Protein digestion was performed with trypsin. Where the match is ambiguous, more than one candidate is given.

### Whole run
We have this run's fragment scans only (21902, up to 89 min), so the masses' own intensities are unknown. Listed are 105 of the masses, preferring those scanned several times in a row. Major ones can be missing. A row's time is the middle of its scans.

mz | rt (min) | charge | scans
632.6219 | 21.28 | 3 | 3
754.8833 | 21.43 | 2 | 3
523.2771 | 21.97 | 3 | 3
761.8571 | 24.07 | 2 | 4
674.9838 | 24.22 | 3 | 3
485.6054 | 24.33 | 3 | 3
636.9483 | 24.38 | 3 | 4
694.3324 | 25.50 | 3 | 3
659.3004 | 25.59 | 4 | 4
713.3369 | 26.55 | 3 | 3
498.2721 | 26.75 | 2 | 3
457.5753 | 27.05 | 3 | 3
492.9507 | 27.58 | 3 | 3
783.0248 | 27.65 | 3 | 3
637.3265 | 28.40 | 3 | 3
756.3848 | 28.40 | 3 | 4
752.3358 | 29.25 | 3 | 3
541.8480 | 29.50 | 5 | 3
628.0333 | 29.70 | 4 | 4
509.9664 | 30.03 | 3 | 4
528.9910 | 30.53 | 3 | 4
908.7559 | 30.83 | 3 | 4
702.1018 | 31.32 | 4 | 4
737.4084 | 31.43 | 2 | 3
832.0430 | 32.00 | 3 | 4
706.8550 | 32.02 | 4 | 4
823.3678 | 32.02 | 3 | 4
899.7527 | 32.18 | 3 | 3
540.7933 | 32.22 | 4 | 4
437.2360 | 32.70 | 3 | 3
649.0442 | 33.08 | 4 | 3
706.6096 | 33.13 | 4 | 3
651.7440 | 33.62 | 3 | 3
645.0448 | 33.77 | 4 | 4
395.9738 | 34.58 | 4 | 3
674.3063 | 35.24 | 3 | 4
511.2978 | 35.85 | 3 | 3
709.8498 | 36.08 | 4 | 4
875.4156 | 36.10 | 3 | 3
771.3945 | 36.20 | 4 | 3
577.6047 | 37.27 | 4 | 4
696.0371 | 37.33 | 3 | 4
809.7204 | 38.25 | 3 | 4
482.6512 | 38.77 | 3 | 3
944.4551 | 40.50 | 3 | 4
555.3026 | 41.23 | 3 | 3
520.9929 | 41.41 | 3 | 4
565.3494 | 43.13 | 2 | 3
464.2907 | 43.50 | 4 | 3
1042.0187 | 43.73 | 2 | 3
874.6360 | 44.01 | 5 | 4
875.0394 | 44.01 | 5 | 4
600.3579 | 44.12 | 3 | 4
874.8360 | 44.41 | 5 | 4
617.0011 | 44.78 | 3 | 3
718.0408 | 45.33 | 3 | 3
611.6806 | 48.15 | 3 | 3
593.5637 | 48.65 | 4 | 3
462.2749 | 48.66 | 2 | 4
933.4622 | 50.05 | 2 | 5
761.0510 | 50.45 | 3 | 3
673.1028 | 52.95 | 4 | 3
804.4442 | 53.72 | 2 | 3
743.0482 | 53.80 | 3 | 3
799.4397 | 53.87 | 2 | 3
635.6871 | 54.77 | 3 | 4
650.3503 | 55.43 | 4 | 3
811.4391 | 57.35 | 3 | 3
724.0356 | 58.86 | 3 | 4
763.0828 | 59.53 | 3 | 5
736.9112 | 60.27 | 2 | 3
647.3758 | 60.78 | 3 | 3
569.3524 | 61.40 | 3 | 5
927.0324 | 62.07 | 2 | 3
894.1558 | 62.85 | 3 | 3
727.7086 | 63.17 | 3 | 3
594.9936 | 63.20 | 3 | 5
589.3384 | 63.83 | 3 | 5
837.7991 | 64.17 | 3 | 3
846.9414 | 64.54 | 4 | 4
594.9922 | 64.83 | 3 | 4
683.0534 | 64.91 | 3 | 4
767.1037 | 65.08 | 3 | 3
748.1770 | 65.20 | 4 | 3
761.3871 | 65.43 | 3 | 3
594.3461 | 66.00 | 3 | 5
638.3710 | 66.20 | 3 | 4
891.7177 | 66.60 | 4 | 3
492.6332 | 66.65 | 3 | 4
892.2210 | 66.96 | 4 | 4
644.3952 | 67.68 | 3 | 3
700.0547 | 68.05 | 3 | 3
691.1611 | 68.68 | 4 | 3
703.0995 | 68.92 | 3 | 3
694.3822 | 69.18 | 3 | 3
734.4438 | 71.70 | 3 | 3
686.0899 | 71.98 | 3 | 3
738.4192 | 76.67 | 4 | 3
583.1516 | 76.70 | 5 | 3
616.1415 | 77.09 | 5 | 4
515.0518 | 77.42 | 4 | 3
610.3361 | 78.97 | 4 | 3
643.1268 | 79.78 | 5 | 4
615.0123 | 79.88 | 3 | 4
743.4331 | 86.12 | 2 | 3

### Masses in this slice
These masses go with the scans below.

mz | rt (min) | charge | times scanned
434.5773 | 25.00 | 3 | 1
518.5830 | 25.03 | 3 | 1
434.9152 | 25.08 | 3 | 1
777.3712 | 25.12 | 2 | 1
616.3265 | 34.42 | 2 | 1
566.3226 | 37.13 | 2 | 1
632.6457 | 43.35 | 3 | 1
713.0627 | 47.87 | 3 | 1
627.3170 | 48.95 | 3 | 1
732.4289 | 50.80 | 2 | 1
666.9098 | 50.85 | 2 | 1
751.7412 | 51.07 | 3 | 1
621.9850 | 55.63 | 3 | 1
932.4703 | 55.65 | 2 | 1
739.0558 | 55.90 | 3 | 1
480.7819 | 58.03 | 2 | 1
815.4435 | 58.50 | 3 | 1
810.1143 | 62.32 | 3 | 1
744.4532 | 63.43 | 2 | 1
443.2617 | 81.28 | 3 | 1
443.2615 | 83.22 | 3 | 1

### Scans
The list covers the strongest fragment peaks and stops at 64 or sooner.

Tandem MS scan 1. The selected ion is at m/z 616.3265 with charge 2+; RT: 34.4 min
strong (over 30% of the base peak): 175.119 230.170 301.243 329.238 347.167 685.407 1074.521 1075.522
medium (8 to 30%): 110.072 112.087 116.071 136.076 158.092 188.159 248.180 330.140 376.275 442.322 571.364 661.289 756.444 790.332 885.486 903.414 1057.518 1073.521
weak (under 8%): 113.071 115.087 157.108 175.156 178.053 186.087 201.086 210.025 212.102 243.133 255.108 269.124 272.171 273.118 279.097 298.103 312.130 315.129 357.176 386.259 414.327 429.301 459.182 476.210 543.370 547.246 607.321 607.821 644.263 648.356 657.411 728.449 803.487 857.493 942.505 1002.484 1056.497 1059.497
Peptide: [TMT6plex]-VLENAEGDR
Assignment confidence: 0.99
Ions assigned: whole tag = 230.170; y1 = 175.119; b1 = 329.238; b4 = 685.407; y3 = 347.167; a1 = 301.243; y8 = 903.414; b3 = 571.364; b2 = 442.322; y1-17 = 158.092; b5 = 756.444; y6 = 661.289; b6 = 885.486; y7 = 790.332; imm R-17 = 112.087; y3-17 = 330.140; a5 = 728.449; y6-17 = 644.263; parent-18^2+ M+1 = 607.821; y5 = 547.246; y2-17 = 273.118; a3 = 543.370; y4 = 476.210; a6 = 857.493; parent-18^2+ = 607.321; b7 = 942.505; int(NA) = 186.087; a2 = 414.327; int(ENA) = 315.129; y1-18 = 157.108; int(LE) = 243.133; a4 = 657.411; y4-17 = 459.182; int(LEN) = 357.176; int(AE) = 201.086

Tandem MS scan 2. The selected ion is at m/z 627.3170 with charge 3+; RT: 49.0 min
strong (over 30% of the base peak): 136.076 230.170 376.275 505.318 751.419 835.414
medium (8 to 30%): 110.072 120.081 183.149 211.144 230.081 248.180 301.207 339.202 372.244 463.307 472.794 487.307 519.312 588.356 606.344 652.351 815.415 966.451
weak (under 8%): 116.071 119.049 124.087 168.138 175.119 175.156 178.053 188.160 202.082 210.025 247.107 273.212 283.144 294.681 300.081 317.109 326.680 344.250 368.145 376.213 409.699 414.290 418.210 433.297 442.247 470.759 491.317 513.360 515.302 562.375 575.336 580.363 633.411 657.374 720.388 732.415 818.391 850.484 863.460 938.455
Peptide: [TMT6plex]-AAFSNDMVYM[Oxidation]EK[TMT6plex]
Assignment confidence: 0.99
Ions assigned: b6 = 835.414; whole tag = 230.170; y1 = 376.275; imm Y = 136.076; y2 = 505.318; y4-64 = 751.419; y3-64 = 588.356; b3 = 519.312; b2 = 372.244; b1 = 301.207; imm F = 120.081; b7 = 966.451; b4 = 606.344; y2-18 = 487.307; y3 = 652.351; y4 = 815.415; b5 = 720.388; a1 = 273.212; y3-64^2+ = 294.681; y5-64 = 850.484; b6-17 = 818.391; y3^2+ = 326.680; int(SN) = 202.082; int(SND) = 317.109; a2 = 344.250; a3 = 491.317; a7 = 938.455

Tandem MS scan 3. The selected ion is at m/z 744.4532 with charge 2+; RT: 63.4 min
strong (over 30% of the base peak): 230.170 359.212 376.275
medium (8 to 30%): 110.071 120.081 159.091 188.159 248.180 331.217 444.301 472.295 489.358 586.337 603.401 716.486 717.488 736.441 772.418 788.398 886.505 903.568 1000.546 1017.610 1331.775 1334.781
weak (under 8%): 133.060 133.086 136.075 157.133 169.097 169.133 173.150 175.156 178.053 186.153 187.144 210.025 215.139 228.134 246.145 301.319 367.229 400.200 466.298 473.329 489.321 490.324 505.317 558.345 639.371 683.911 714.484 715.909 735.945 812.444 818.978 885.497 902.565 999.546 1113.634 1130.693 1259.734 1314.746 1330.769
Peptide: [TMT6plex]-EINWLNLK[TMT6plex]
Assignment confidence: 0.99
Ions assigned: whole tag = 230.170; b1 = 359.212; y1 = 376.275; b3 = 586.337; y3 = 603.401; a1 = 331.217; b2 = 472.295; b4 = 772.418; y2 = 489.358; imm W = 159.091; a2 = 444.301; y4 = 716.486; y5 M+1 = 903.568; b5 = 885.497; y5 = 902.565; b6 = 999.546; a3 = 558.345; int(IN) = 228.134; parent-17^2+ = 735.945

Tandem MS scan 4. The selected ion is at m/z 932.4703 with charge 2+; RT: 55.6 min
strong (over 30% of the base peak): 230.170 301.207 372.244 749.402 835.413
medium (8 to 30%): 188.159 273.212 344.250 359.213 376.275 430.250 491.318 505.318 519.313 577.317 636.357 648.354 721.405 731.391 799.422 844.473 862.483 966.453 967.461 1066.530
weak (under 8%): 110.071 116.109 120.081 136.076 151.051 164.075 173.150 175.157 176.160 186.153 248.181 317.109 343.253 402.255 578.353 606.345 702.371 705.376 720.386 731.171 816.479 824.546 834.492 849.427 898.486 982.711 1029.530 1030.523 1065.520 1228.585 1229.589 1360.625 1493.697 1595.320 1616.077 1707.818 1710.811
Against scan 2, this peptide measures about 16.00 Da lighter. The peaks in common include that scan's b2, b3, b4, b5, b6, b7, y1 and y2. Shifted by that mass: scan 2's y3 to 636.357, y4 to 799.422.
Peptide: [TMT6plex]-AAFSNDMVYMEK[TMT6plex]
Assignment confidence: 0.99
Ions assigned: whole tag = 230.170; b1 = 301.207; b6 = 835.413; b2 = 372.244; y1 = 376.275; a1 = 273.212; b3 = 519.313; y4 = 799.422; b7 M+1 = 967.461; b7 = 966.453; y2 = 505.318; a2 = 344.250; y3 = 636.357; a3 = 491.318; imm Y = 136.076; b8 = 1065.520; b4 = 606.345; b9 = 1228.585; y6 = 1029.530; a4 = 578.353; b5 = 720.386; int(SND) = 317.109; y5 = 898.486; b5-18 = 702.371; imm F = 120.081

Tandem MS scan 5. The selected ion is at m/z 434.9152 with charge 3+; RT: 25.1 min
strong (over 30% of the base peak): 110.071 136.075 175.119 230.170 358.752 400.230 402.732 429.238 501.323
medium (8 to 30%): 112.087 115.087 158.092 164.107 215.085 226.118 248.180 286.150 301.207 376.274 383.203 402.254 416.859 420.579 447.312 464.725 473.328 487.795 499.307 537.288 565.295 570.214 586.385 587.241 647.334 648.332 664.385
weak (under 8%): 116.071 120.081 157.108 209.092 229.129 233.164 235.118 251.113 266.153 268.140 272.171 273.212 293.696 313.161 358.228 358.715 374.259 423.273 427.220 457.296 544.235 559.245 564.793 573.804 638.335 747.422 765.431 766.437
Peptide: [TMT6plex]-ATVYTHPQR with an M+1 precursor
Assignment confidence: 0.90
Ions assigned: imm H = 110.071; y1 = 175.119; y3 = 400.230; whole tag = 230.170; imm Y = 136.075; b3 = 501.323; b2 = 402.254; b4 = 664.385; y1-17 = 158.092; a3 = 473.328; imm R-17 = 112.087; b1 = 301.207; int(PQ) = 226.118; y3-17 = 383.203; y4 = 537.288; y2-17 = 286.150; int(HP) = 235.118; a2 = 374.259; y5 = 638.335; a1 = 273.212; b5 M+1 = 766.437; y1-18 = 157.108; b5-18 = 747.422; b5 = 765.431

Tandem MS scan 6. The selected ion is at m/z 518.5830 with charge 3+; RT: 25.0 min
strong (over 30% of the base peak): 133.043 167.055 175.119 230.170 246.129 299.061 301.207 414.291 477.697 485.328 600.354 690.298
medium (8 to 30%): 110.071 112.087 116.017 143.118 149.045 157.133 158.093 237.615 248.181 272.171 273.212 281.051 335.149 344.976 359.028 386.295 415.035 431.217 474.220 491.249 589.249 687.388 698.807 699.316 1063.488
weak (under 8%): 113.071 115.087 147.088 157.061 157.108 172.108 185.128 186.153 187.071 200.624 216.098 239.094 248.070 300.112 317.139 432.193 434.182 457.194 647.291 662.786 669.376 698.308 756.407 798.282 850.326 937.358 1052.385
Peptide: [TMT6plex]-ALADSC[Carbamidomethyl]TDC[Carbamidomethyl]RR
Assignment confidence: 0.99
Ions assigned: b4 = 600.354; y3^2+ = 246.129; y1 = 175.119; y7^2+ = 477.697; b2 = 414.291; b3 = 485.328; whole tag = 230.170; b1 = 301.207; imm C(cam) = 133.043; y5-17 = 690.298; y3-17 = 474.220; imm R-17 = 112.087; y4-17 = 589.249; b5 = 687.388; y1-17 = 158.093; a1 = 273.212; y3-17^2+ = 237.615; y3 = 491.249; a2 = 386.295; int(LA-28) = 157.133; b8 = 1063.488; y6-17 = 850.326; int(LA) = 185.128; int(SC[Carbamidomethyl]) = 248.070; y1-18 = 157.108; int(AD) = 187.071; int(C[Carbamidomethyl]R) = 317.139; y8-17 = 1052.385; b5-18 = 669.376; y7-17 = 937.358; y6^2+ = 434.182

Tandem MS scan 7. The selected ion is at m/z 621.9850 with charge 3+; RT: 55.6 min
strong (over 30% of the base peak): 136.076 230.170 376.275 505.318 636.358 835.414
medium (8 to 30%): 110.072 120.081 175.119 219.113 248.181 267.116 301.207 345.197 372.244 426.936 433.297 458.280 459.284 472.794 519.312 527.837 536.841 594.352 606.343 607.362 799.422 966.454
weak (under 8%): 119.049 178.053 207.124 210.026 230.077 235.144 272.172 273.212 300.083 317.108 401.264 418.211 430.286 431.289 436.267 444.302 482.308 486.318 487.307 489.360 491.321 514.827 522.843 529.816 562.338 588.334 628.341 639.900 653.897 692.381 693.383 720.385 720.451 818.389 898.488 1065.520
The same neutral mass as scan 4, in a different charge state and at about the same time. Shared peaks include scan 4's b6, b7, b8, y1, y2, y3, y4 and y5.
Peptide: [TMT6plex]-AAFSNDMVYMEK[TMT6plex]
Assignment confidence: 0.99
Ions assigned: b6 = 835.414; imm Y = 136.076; y1 = 376.275; y2 = 505.318; whole tag = 230.170; y3 = 636.358; y4 = 799.422; b2 = 372.244; b3 = 519.312; int(AF) = 219.113; b7 = 966.454; b4 = 606.343; imm F = 120.081; b1 = 301.207; y2-18 = 487.307; b5 = 720.385; a3 = 491.321; int(SND) = 317.108; int(ND) = 230.077; b4-18 = 588.334; b8 = 1065.520; b6-17 = 818.389; y5 = 898.488; a1 = 273.212

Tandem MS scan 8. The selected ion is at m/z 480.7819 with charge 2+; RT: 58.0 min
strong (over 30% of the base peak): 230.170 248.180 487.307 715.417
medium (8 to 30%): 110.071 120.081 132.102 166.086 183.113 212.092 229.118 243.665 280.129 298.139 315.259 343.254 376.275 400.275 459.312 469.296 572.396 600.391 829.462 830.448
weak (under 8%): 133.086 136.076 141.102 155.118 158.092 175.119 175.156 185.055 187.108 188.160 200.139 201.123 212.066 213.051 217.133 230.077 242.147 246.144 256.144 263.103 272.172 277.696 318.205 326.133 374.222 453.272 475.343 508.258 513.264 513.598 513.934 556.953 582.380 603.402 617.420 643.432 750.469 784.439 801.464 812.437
Peptide: none found

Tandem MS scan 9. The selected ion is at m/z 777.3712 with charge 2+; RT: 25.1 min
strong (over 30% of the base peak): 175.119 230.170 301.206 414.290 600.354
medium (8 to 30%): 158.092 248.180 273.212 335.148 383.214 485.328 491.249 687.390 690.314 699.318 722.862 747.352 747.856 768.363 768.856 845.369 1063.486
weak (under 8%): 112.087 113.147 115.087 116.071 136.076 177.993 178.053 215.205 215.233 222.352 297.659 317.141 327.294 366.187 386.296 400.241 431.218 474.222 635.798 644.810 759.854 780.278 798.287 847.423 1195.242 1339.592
The same neutral mass as scan 6, in a different charge state and at about the same time. Recurring here: scan 6's b1, b2, b3, b4, b5, b8, y1 and y3.
Peptide: [TMT6plex]-ALADSC[Carbamidomethyl]TDC[Carbamidomethyl]RR
Assignment confidence: 0.99
Ions assigned: y1 = 175.119; b4 = 600.354; b1 = 301.206; whole tag = 230.170; b2 = 414.290; b8 = 1063.486; a1 = 273.212; parent-17^2+ = 768.856; y3 = 491.249; b3 = 485.328; y1-17 = 158.092; parent-18^2+ = 768.363; b5 = 687.390; b10^2+ = 690.314; imm R-17 = 112.087; a2 = 386.296; b6 = 847.423; y3-17 = 474.222; int(C[Carbamidomethyl]R) = 317.141

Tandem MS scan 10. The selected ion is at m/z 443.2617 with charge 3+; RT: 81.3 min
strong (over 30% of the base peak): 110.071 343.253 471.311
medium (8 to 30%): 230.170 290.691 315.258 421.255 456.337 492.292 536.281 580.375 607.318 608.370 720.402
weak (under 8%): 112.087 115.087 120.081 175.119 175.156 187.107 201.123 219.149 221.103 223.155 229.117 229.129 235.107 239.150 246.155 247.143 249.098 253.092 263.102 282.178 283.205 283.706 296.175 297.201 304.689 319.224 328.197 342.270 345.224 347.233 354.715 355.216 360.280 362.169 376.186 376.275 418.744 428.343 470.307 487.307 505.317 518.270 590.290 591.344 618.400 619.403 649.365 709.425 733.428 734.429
Peptide: [TMT6plex]-LQHIDFVRA
Assignment confidence: 0.99
Ions assigned: imm H = 110.071; b2 = 471.311; b1 = 343.253; y5 = 607.318; y4 = 492.292; whole tag = 230.170; b3 = 608.370; a1 = 315.258; a3 = 580.375; y6 = 720.402; int(DF) = 263.102; int(DF-28) = 235.107; y2-17 = 229.129; imm F = 120.081; b5^2+ = 418.744; b3^2+ = 304.689; int(FV-28) = 219.149; int(ID-28) = 201.123; y3 = 345.224; int(IDF) = 376.186; y2 = 246.155; y3-17 = 328.197; b3-17 = 591.344; int(ID) = 229.117; imm R-17 = 112.087; int(DFV) = 362.169; int(DFVR) = 518.270; b3-17^2+ = 296.175; int(FV) = 247.143; y5-17 = 590.290

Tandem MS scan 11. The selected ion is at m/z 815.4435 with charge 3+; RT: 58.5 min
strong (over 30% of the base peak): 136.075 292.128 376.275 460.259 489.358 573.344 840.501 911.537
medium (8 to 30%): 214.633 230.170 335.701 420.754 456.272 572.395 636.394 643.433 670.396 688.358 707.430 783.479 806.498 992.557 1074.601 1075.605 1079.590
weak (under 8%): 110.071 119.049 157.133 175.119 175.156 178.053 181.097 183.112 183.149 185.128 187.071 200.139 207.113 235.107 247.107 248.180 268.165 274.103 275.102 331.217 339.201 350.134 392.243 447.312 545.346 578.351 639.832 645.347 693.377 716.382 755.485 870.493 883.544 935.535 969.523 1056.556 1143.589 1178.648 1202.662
Peptide: [TMT6plex]-TELPIGAYQVSGEYAM[Oxidation]IK[TMT6plex]
Assignment confidence: 0.99
Ions assigned: imm Y = 136.075; b3 = 573.344; b7 = 911.537; y1 = 376.275; b6 = 840.501; y2 = 489.358; int(YQ) = 292.128; b2 = 460.259; y4-64 = 643.433; b5 = 783.479; y3-64 = 572.395; whole tag = 230.170; y4 = 707.430; y5-64 = 806.498; y8-64 = 1079.590; y3 = 636.394; b8 M+1 = 1075.605; b8 = 1074.601; b4 = 670.396; y7-64 = 992.557; a7 = 883.544; int(SGE) = 274.103; int(PIG) = 268.165; b9 = 1202.662; y5 = 870.493; a3 = 545.346; a5 = 755.485; int(AY-28) = 207.113; y8 = 1143.589; int(AY) = 235.107; b1 = 331.217; int(GE) = 187.071; int(GEY) = 350.134; int(PIGA) = 339.201; y7 = 1056.556; y6-64 = 935.535

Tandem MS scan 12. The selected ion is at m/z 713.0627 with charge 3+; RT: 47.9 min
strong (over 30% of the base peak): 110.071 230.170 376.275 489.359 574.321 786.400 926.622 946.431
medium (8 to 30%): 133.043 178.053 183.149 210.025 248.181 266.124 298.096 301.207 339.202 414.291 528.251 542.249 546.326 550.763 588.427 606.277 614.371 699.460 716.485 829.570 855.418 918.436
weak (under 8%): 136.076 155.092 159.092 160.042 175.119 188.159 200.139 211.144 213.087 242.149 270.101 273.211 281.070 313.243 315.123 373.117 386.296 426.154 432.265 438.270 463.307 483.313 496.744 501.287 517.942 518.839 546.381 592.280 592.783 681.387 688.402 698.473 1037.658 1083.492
Peptide: [TMT6plex]-ALC[Carbamidomethyl]PDC[Carbamidomethyl]HQPLQVLK[TMT6plex]
Assignment confidence: 0.99
Ions assigned: imm H = 110.071; y1 = 376.275; b5 = 786.400; whole tag = 230.170; y2 = 489.359; b3 = 574.321; y6 = 926.622; b6 = 946.431; y3 = 588.427; int(QPL) = 339.202; b2 = 414.291; b1 = 301.207; b8^2+ = 606.277; y4 = 716.485; int(C[Carbamidomethyl]H) = 298.096; a6 = 918.436; int(PL-28) = 183.149; y5 = 829.570; y4-17 = 699.460; b7^2+ = 542.249; a3 = 546.326; int(HQ) = 266.124; imm C(cam) = 133.043; int(PD) = 213.087; int(PLQV) = 438.270; int(C[Carbamidomethyl]PD) = 373.117; int(PL) = 211.144; a1 = 273.211; int(C[Carbamidomethyl]HQ) = 426.154; int(C[Carbamidomethyl]H-28) = 270.101; y4-18 = 698.473; int(LQ) = 242.149; b7 = 1083.492; y7-17 = 1037.658; a2 = 386.296

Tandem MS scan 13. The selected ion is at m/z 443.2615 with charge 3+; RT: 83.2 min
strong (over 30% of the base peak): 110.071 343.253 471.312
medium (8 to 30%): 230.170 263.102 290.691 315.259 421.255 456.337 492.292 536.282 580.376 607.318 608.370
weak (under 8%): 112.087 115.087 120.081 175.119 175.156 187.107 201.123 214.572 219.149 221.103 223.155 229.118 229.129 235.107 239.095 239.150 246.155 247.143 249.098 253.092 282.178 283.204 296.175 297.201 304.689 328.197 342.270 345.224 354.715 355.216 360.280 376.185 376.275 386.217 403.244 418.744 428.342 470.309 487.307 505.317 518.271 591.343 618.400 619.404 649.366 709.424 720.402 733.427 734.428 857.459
Same precursor as scan 10, but 2 min later. Recurring here: that scan's b3, b3^2+, b5^2+, y2, y3, y4, y5 and y6.
Peptide: [TMT6plex]-LQHIDFVRA
Assignment confidence: 0.99
Ions assigned: imm H = 110.071; b2 = 471.312; b1 = 343.253; y5 = 607.318; y4 = 492.292; whole tag = 230.170; b3 = 608.370; a1 = 315.259; a3 = 580.376; int(DF) = 263.102; y6 = 720.402; int(DF-28) = 235.107; b5^2+ = 418.744; b3^2+ = 304.689; imm F = 120.081; y2-17 = 229.129; y3 = 345.224; int(ID-28) = 201.123; int(FV-28) = 219.149; y3-17 = 328.197; int(IDF) = 376.185; y2 = 246.155; int(DFVR) = 518.271; int(ID) = 229.118; imm R-17 = 112.087; y7 = 857.459; b3-17^2+ = 296.175; int(FV) = 247.143; b3-17 = 591.343; int(FVR) = 403.244

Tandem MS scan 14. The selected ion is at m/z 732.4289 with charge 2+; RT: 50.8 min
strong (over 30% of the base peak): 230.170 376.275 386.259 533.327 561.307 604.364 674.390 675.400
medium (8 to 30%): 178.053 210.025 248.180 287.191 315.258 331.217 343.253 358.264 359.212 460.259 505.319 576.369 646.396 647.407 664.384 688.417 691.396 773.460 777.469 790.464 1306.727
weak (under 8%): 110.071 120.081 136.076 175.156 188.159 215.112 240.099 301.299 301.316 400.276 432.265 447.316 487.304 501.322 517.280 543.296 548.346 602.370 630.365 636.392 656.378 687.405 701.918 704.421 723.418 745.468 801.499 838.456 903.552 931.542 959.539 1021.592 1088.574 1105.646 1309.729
Peptide: [TMT6plex]-ETTIVWEK[TMT6plex]
Assignment confidence: 0.99
Ions assigned: whole tag = 230.170; y1 = 376.275; b3 = 561.307; b4 = 674.390; y3 = 691.396; b5 = 773.460; y4 = 790.464; b1 = 359.212; y1-18 = 358.264; y2 = 505.319; a1 = 331.217; b2 = 460.259; a4 = 646.396; b3-18 = 543.296; y5 = 903.552; parent-18^2+ = 723.418; b4-18 = 656.378; y7 = 1105.646; a2 = 432.265; a5 = 745.468; b6 = 959.539; y2-18 = 487.304; b7 = 1088.574; a6 = 931.542

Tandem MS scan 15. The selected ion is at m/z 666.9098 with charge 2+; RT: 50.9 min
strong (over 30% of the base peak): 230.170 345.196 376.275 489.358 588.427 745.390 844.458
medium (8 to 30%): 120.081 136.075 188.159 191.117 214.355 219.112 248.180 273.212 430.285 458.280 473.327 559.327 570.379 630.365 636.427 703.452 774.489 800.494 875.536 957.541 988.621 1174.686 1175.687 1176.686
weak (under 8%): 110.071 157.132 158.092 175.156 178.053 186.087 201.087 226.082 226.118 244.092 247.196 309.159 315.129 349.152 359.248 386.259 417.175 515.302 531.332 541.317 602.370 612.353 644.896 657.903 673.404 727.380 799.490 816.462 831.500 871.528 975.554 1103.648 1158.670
Peptide: [TMT6plex]-DITADVLK[TMT6plex]
Assignment confidence: 0.99
Ions assigned: y1 = 376.275; b5 = 745.390; whole tag = 230.170; b1 = 345.196; y2 = 489.358; y3 = 588.427; b6 = 844.458; b2 = 458.280; b3 = 559.327; y6 = 875.536; a2 = 430.285; y4 = 703.452; y5 = 774.489; b7 = 957.541; b4 = 630.365; y7 = 988.621; a3 = 531.332; a6 = 816.462; y1-17 = 359.248; b4-18 = 612.353; b3-18 = 541.317; parent-18^2+ = 657.903; a4 = 602.370; b5-18 = 727.380

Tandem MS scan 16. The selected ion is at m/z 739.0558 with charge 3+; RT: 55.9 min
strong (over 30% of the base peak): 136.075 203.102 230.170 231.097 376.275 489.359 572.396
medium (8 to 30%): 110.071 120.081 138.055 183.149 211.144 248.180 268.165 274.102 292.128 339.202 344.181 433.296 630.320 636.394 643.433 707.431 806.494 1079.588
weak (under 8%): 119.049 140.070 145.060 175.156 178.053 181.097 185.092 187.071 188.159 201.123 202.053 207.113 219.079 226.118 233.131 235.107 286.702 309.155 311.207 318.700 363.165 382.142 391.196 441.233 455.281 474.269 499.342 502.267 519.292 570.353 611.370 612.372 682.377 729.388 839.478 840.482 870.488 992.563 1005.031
Compared with scan 11, this peptide measures about 229.16 Da lighter. The peaks in common include that scan's y1, y2, y3, y4 and y5. Moved by the same mass: scan 11's b2 to 231.097, b3 to 344.181, b4 to 441.233, b7 to 682.377.
Peptide: TELPIGAYQVSGEYAM[Oxidation]IK[TMT6plex]
Assignment confidence: 0.99
Ions assigned: y1 = 376.275; imm Y = 136.075; b2 = 231.097; y2 = 489.359; whole tag = 230.170; a2 = 203.102; y3-64 = 572.396; int(LP-28) = 183.149; y4-64 = 643.433; int(YQ) = 292.128; y3 = 636.394; y4 = 707.431; int(PIGA) = 339.202; int(PIG) = 268.165; y5-64 = 806.494; int(SGE) = 274.102; b3 = 344.181; int(LP) = 211.144; int(PIGAYQ) = 630.320; y8-64 = 1079.588; int(GE) = 187.071; b7 = 682.377; int(AY-28) = 207.113; y3^2+ = 318.700; y3-64^2+ = 286.702; b4 = 441.233; int(YAM[Oxidation]) = 382.142; y7-64 = 992.563; int(AM[Oxidation]) = 219.079; int(SG) = 145.060; int(PIGAY) = 502.267; y5 = 870.488; int(YQV) = 391.196; int(AYQ) = 363.165; int(AY) = 235.107

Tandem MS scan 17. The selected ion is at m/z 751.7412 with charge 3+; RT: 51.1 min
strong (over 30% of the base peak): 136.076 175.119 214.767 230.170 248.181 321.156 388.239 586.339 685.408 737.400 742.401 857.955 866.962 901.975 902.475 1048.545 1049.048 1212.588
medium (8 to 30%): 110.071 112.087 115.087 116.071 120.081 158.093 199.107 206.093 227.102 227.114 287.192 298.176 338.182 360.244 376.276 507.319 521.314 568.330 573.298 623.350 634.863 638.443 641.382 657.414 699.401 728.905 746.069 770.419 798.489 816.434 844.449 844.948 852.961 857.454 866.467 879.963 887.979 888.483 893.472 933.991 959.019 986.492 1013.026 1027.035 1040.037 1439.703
Peptide: [TMT6plex]-GTPTVISRPESEFTAIYR
Assignment confidence: 0.99
Ions assigned: y1 = 175.119; b5 = 685.408; whole tag = 230.170; y10 = 1212.588; b15^2+ M+1 = 902.475; b2 = 388.239; imm Y = 136.076; b4 = 586.339; y2-17 = 321.156; b12^2+ = 742.401; b15^2+ = 901.975; a2 = 360.244; b1 = 287.192; y8 = 986.492; b6 = 798.489; imm F = 120.081; parent-17^3+ = 746.069; a5 = 657.414; imm R-17 = 112.087; y6 = 770.419; y1-17 = 158.093; int(TP) = 199.107; b8^2+ = 521.314; int(PE) = 227.102; b4-18 = 568.330; y2 = 338.182; b14-18^2+ = 857.454; b15-17^2+ = 893.472; y5 = 623.350; int(PTV) = 298.176

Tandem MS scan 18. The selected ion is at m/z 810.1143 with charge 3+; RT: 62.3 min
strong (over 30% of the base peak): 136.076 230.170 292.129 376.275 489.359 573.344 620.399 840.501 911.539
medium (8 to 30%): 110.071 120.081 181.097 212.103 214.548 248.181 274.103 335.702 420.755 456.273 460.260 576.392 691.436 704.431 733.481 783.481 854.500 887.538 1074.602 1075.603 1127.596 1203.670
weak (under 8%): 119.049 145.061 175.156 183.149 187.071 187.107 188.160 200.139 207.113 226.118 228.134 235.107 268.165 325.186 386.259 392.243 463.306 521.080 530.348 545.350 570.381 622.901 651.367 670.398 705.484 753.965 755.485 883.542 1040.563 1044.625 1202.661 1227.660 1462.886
Against scan 11, this peptide measures about 15.99 Da lighter. Recurring here: that scan's b4, b5, b6, b7, b8, b9, y1 and y2. Shifted by that mass: scan 11's y3 to 620.399, y4 to 691.436, y5 to 854.500, y7 to 1040.563, y8 to 1127.596.
Peptide: [TMT6plex]-TELPIGAYQVSGEYAMIK[TMT6plex]
Assignment confidence: 0.99
Ions assigned: imm Y = 136.076; y1 = 376.275; b7 = 911.539; b3 = 573.344; whole tag = 230.170; y2 = 489.359; y3 = 620.399; b6 = 840.501; int(YQ) = 292.129; y4 = 691.436; b5 = 783.481; b2 = 460.260; y5 = 854.500; b8 M+1 = 1075.603; b8 = 1074.602; y8 = 1127.596; int(SGE) = 274.103; b9 M+1 = 1203.670; b9 = 1202.661; b4 = 670.398; int(PIG) = 268.165; int(AY) = 235.107; a7 = 883.542; a3 = 545.350; a5 = 755.485; y7 = 1040.563; int(AY-28) = 207.113; int(QV-28) = 200.139; int(VS) = 187.107; int(GE) = 187.071; int(QV) = 228.134; int(SG) = 145.061

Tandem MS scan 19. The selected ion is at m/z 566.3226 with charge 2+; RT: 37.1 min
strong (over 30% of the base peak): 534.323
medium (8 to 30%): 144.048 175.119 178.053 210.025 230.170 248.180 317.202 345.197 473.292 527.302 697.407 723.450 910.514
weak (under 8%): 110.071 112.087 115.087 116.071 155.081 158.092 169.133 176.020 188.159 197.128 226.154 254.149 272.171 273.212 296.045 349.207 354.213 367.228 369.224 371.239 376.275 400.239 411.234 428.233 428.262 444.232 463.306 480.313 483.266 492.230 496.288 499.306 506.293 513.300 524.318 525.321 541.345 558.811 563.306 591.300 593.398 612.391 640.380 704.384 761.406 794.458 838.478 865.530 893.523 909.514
Peptide: [TMT6plex]-DM[Oxidation]VIGPVR
Assignment confidence: 0.99
Ions assigned: parent-64^2+ = 534.323; y1 = 175.119; b5-64 = 697.407; b3-64 = 527.302; y7-64 = 723.450; whole tag = 230.170; a1 = 317.202; b1 = 345.197; y4-17 = 411.234; b2-64 = 428.233; y3-17 = 354.213; b5 = 761.406; y1-17 = 158.092; b3 = 591.300; y5 = 541.345; y4 = 428.262; a3 = 563.306; imm R-17 = 112.087; b7-64 = 893.523; b2 = 492.230; b6-64 = 794.458; b4 = 704.384; y3 = 371.239; y5-17 = 524.318

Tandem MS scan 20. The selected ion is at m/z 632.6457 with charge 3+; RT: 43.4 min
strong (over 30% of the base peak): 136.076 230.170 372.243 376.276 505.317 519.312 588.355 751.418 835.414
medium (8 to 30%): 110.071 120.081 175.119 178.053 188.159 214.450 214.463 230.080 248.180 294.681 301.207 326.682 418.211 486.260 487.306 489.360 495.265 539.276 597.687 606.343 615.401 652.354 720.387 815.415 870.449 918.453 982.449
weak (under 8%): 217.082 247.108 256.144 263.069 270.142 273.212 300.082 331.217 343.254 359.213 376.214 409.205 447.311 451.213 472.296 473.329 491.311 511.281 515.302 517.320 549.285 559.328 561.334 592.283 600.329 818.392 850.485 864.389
Against scan 2, the neutral mass is about 15.99 Da heavier. Recurring here: that scan's b4, b5, b6, y1, y2, y3, y3^2+ and y4. Shifted by that mass: that scan's b7 to 982.449.
Peptide: [TMT6plex]-AAFSNDM[Oxidation]VYM[Oxidation]EK[TMT6plex]
Assignment confidence: 0.99
Ions assigned: whole tag = 230.170; b6 = 835.414; y1 = 376.276; imm Y = 136.076; y3-64 = 588.355; y4-64 = 751.418; b2 = 372.243; y2 = 505.317; b3 = 519.312; b4 = 606.343; y3 = 652.354; imm F = 120.081; b7-64 = 918.453; b5 = 720.387; b7 = 982.449; y4 = 815.415; y3^2+ = 326.682; y2-18 = 487.306; b1 = 301.207; y3-64^2+ = 294.681; y5-64 = 850.485; b6-17 = 818.392; a1 = 273.212; int(DM[Oxidation]) = 263.069

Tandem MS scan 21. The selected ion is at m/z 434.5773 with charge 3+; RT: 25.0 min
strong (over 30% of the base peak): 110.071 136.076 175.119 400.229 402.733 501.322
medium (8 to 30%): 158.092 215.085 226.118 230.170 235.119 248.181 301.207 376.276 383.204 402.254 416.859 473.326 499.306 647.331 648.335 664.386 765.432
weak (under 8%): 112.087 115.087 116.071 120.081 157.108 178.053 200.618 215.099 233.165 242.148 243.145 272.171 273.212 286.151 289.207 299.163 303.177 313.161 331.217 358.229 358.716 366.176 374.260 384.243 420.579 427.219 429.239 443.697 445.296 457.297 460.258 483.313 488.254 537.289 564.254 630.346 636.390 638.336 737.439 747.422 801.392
Peptide: [TMT6plex]-ATVYTHPQR
Assignment confidence: 0.99
Ions assigned: imm H = 110.071; y1 = 175.119; y3 = 400.229; imm Y = 136.076; b3 = 501.322; whole tag = 230.170; b2 = 402.254; b4 = 664.386; y1-17 = 158.092; a3 = 473.326; int(PQ) = 226.118; b5 = 765.432; y3-17 = 383.204; int(HP) = 235.119; b1 = 301.207; y5 = 638.336; y4 = 537.289; b5-18 = 747.422; y2 = 303.177; imm R-17 = 112.087; y2-17 = 286.151; a2 = 374.260; y1-18 = 157.108; b3-18 = 483.313; b2-18 = 384.243; y3^2+ = 200.618; a5 = 737.439; y6 = 801.392; a4 = 636.390; a1 = 273.212

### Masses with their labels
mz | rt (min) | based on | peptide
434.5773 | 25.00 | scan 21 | [TMT6plex]-ATVYTHPQR
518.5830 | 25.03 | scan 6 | [TMT6plex]-ALADSC[Carbamidomethyl]TDC[Carbamidomethyl]RR
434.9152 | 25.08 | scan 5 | [TMT6plex]-ATVYTHPQR with an M+1 precursor
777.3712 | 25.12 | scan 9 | [TMT6plex]-ALADSC[Carbamidomethyl]TDC[Carbamidomethyl]RR
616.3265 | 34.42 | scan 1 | [TMT6plex]-VLENAEGDR
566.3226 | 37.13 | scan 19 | [TMT6plex]-DM[Oxidation]VIGPVR
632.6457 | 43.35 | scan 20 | [TMT6plex]-AAFSNDM[Oxidation]VYM[Oxidation]EK[TMT6plex]
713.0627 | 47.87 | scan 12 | [TMT6plex]-ALC[Carbamidomethyl]PDC[Carbamidomethyl]HQPLQVLK[TMT6plex]
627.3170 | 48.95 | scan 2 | [TMT6plex]-AAFSNDMVYM[Oxidation]EK[TMT6plex]
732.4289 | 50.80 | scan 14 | [TMT6plex]-ETTIVWEK[TMT6plex]
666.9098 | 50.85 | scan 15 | [TMT6plex]-DITADVLK[TMT6plex]
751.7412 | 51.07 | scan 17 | [TMT6plex]-GTPTVISRPESEFTAIYR
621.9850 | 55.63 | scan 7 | [TMT6plex]-AAFSNDMVYMEK[TMT6plex]
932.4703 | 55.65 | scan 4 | [TMT6plex]-AAFSNDMVYMEK[TMT6plex]
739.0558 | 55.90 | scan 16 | TELPIGAYQVSGEYAM[Oxidation]IK[TMT6plex]
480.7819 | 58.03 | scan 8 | unassigned
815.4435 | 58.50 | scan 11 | [TMT6plex]-TELPIGAYQVSGEYAM[Oxidation]IK[TMT6plex]
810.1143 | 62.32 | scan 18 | [TMT6plex]-TELPIGAYQVSGEYAMIK[TMT6plex]
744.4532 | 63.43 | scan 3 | [TMT6plex]-EINWLNLK[TMT6plex]
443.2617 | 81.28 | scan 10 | [TMT6plex]-LQHIDFVRA
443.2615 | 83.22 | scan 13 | [TMT6plex]-LQHIDFVRA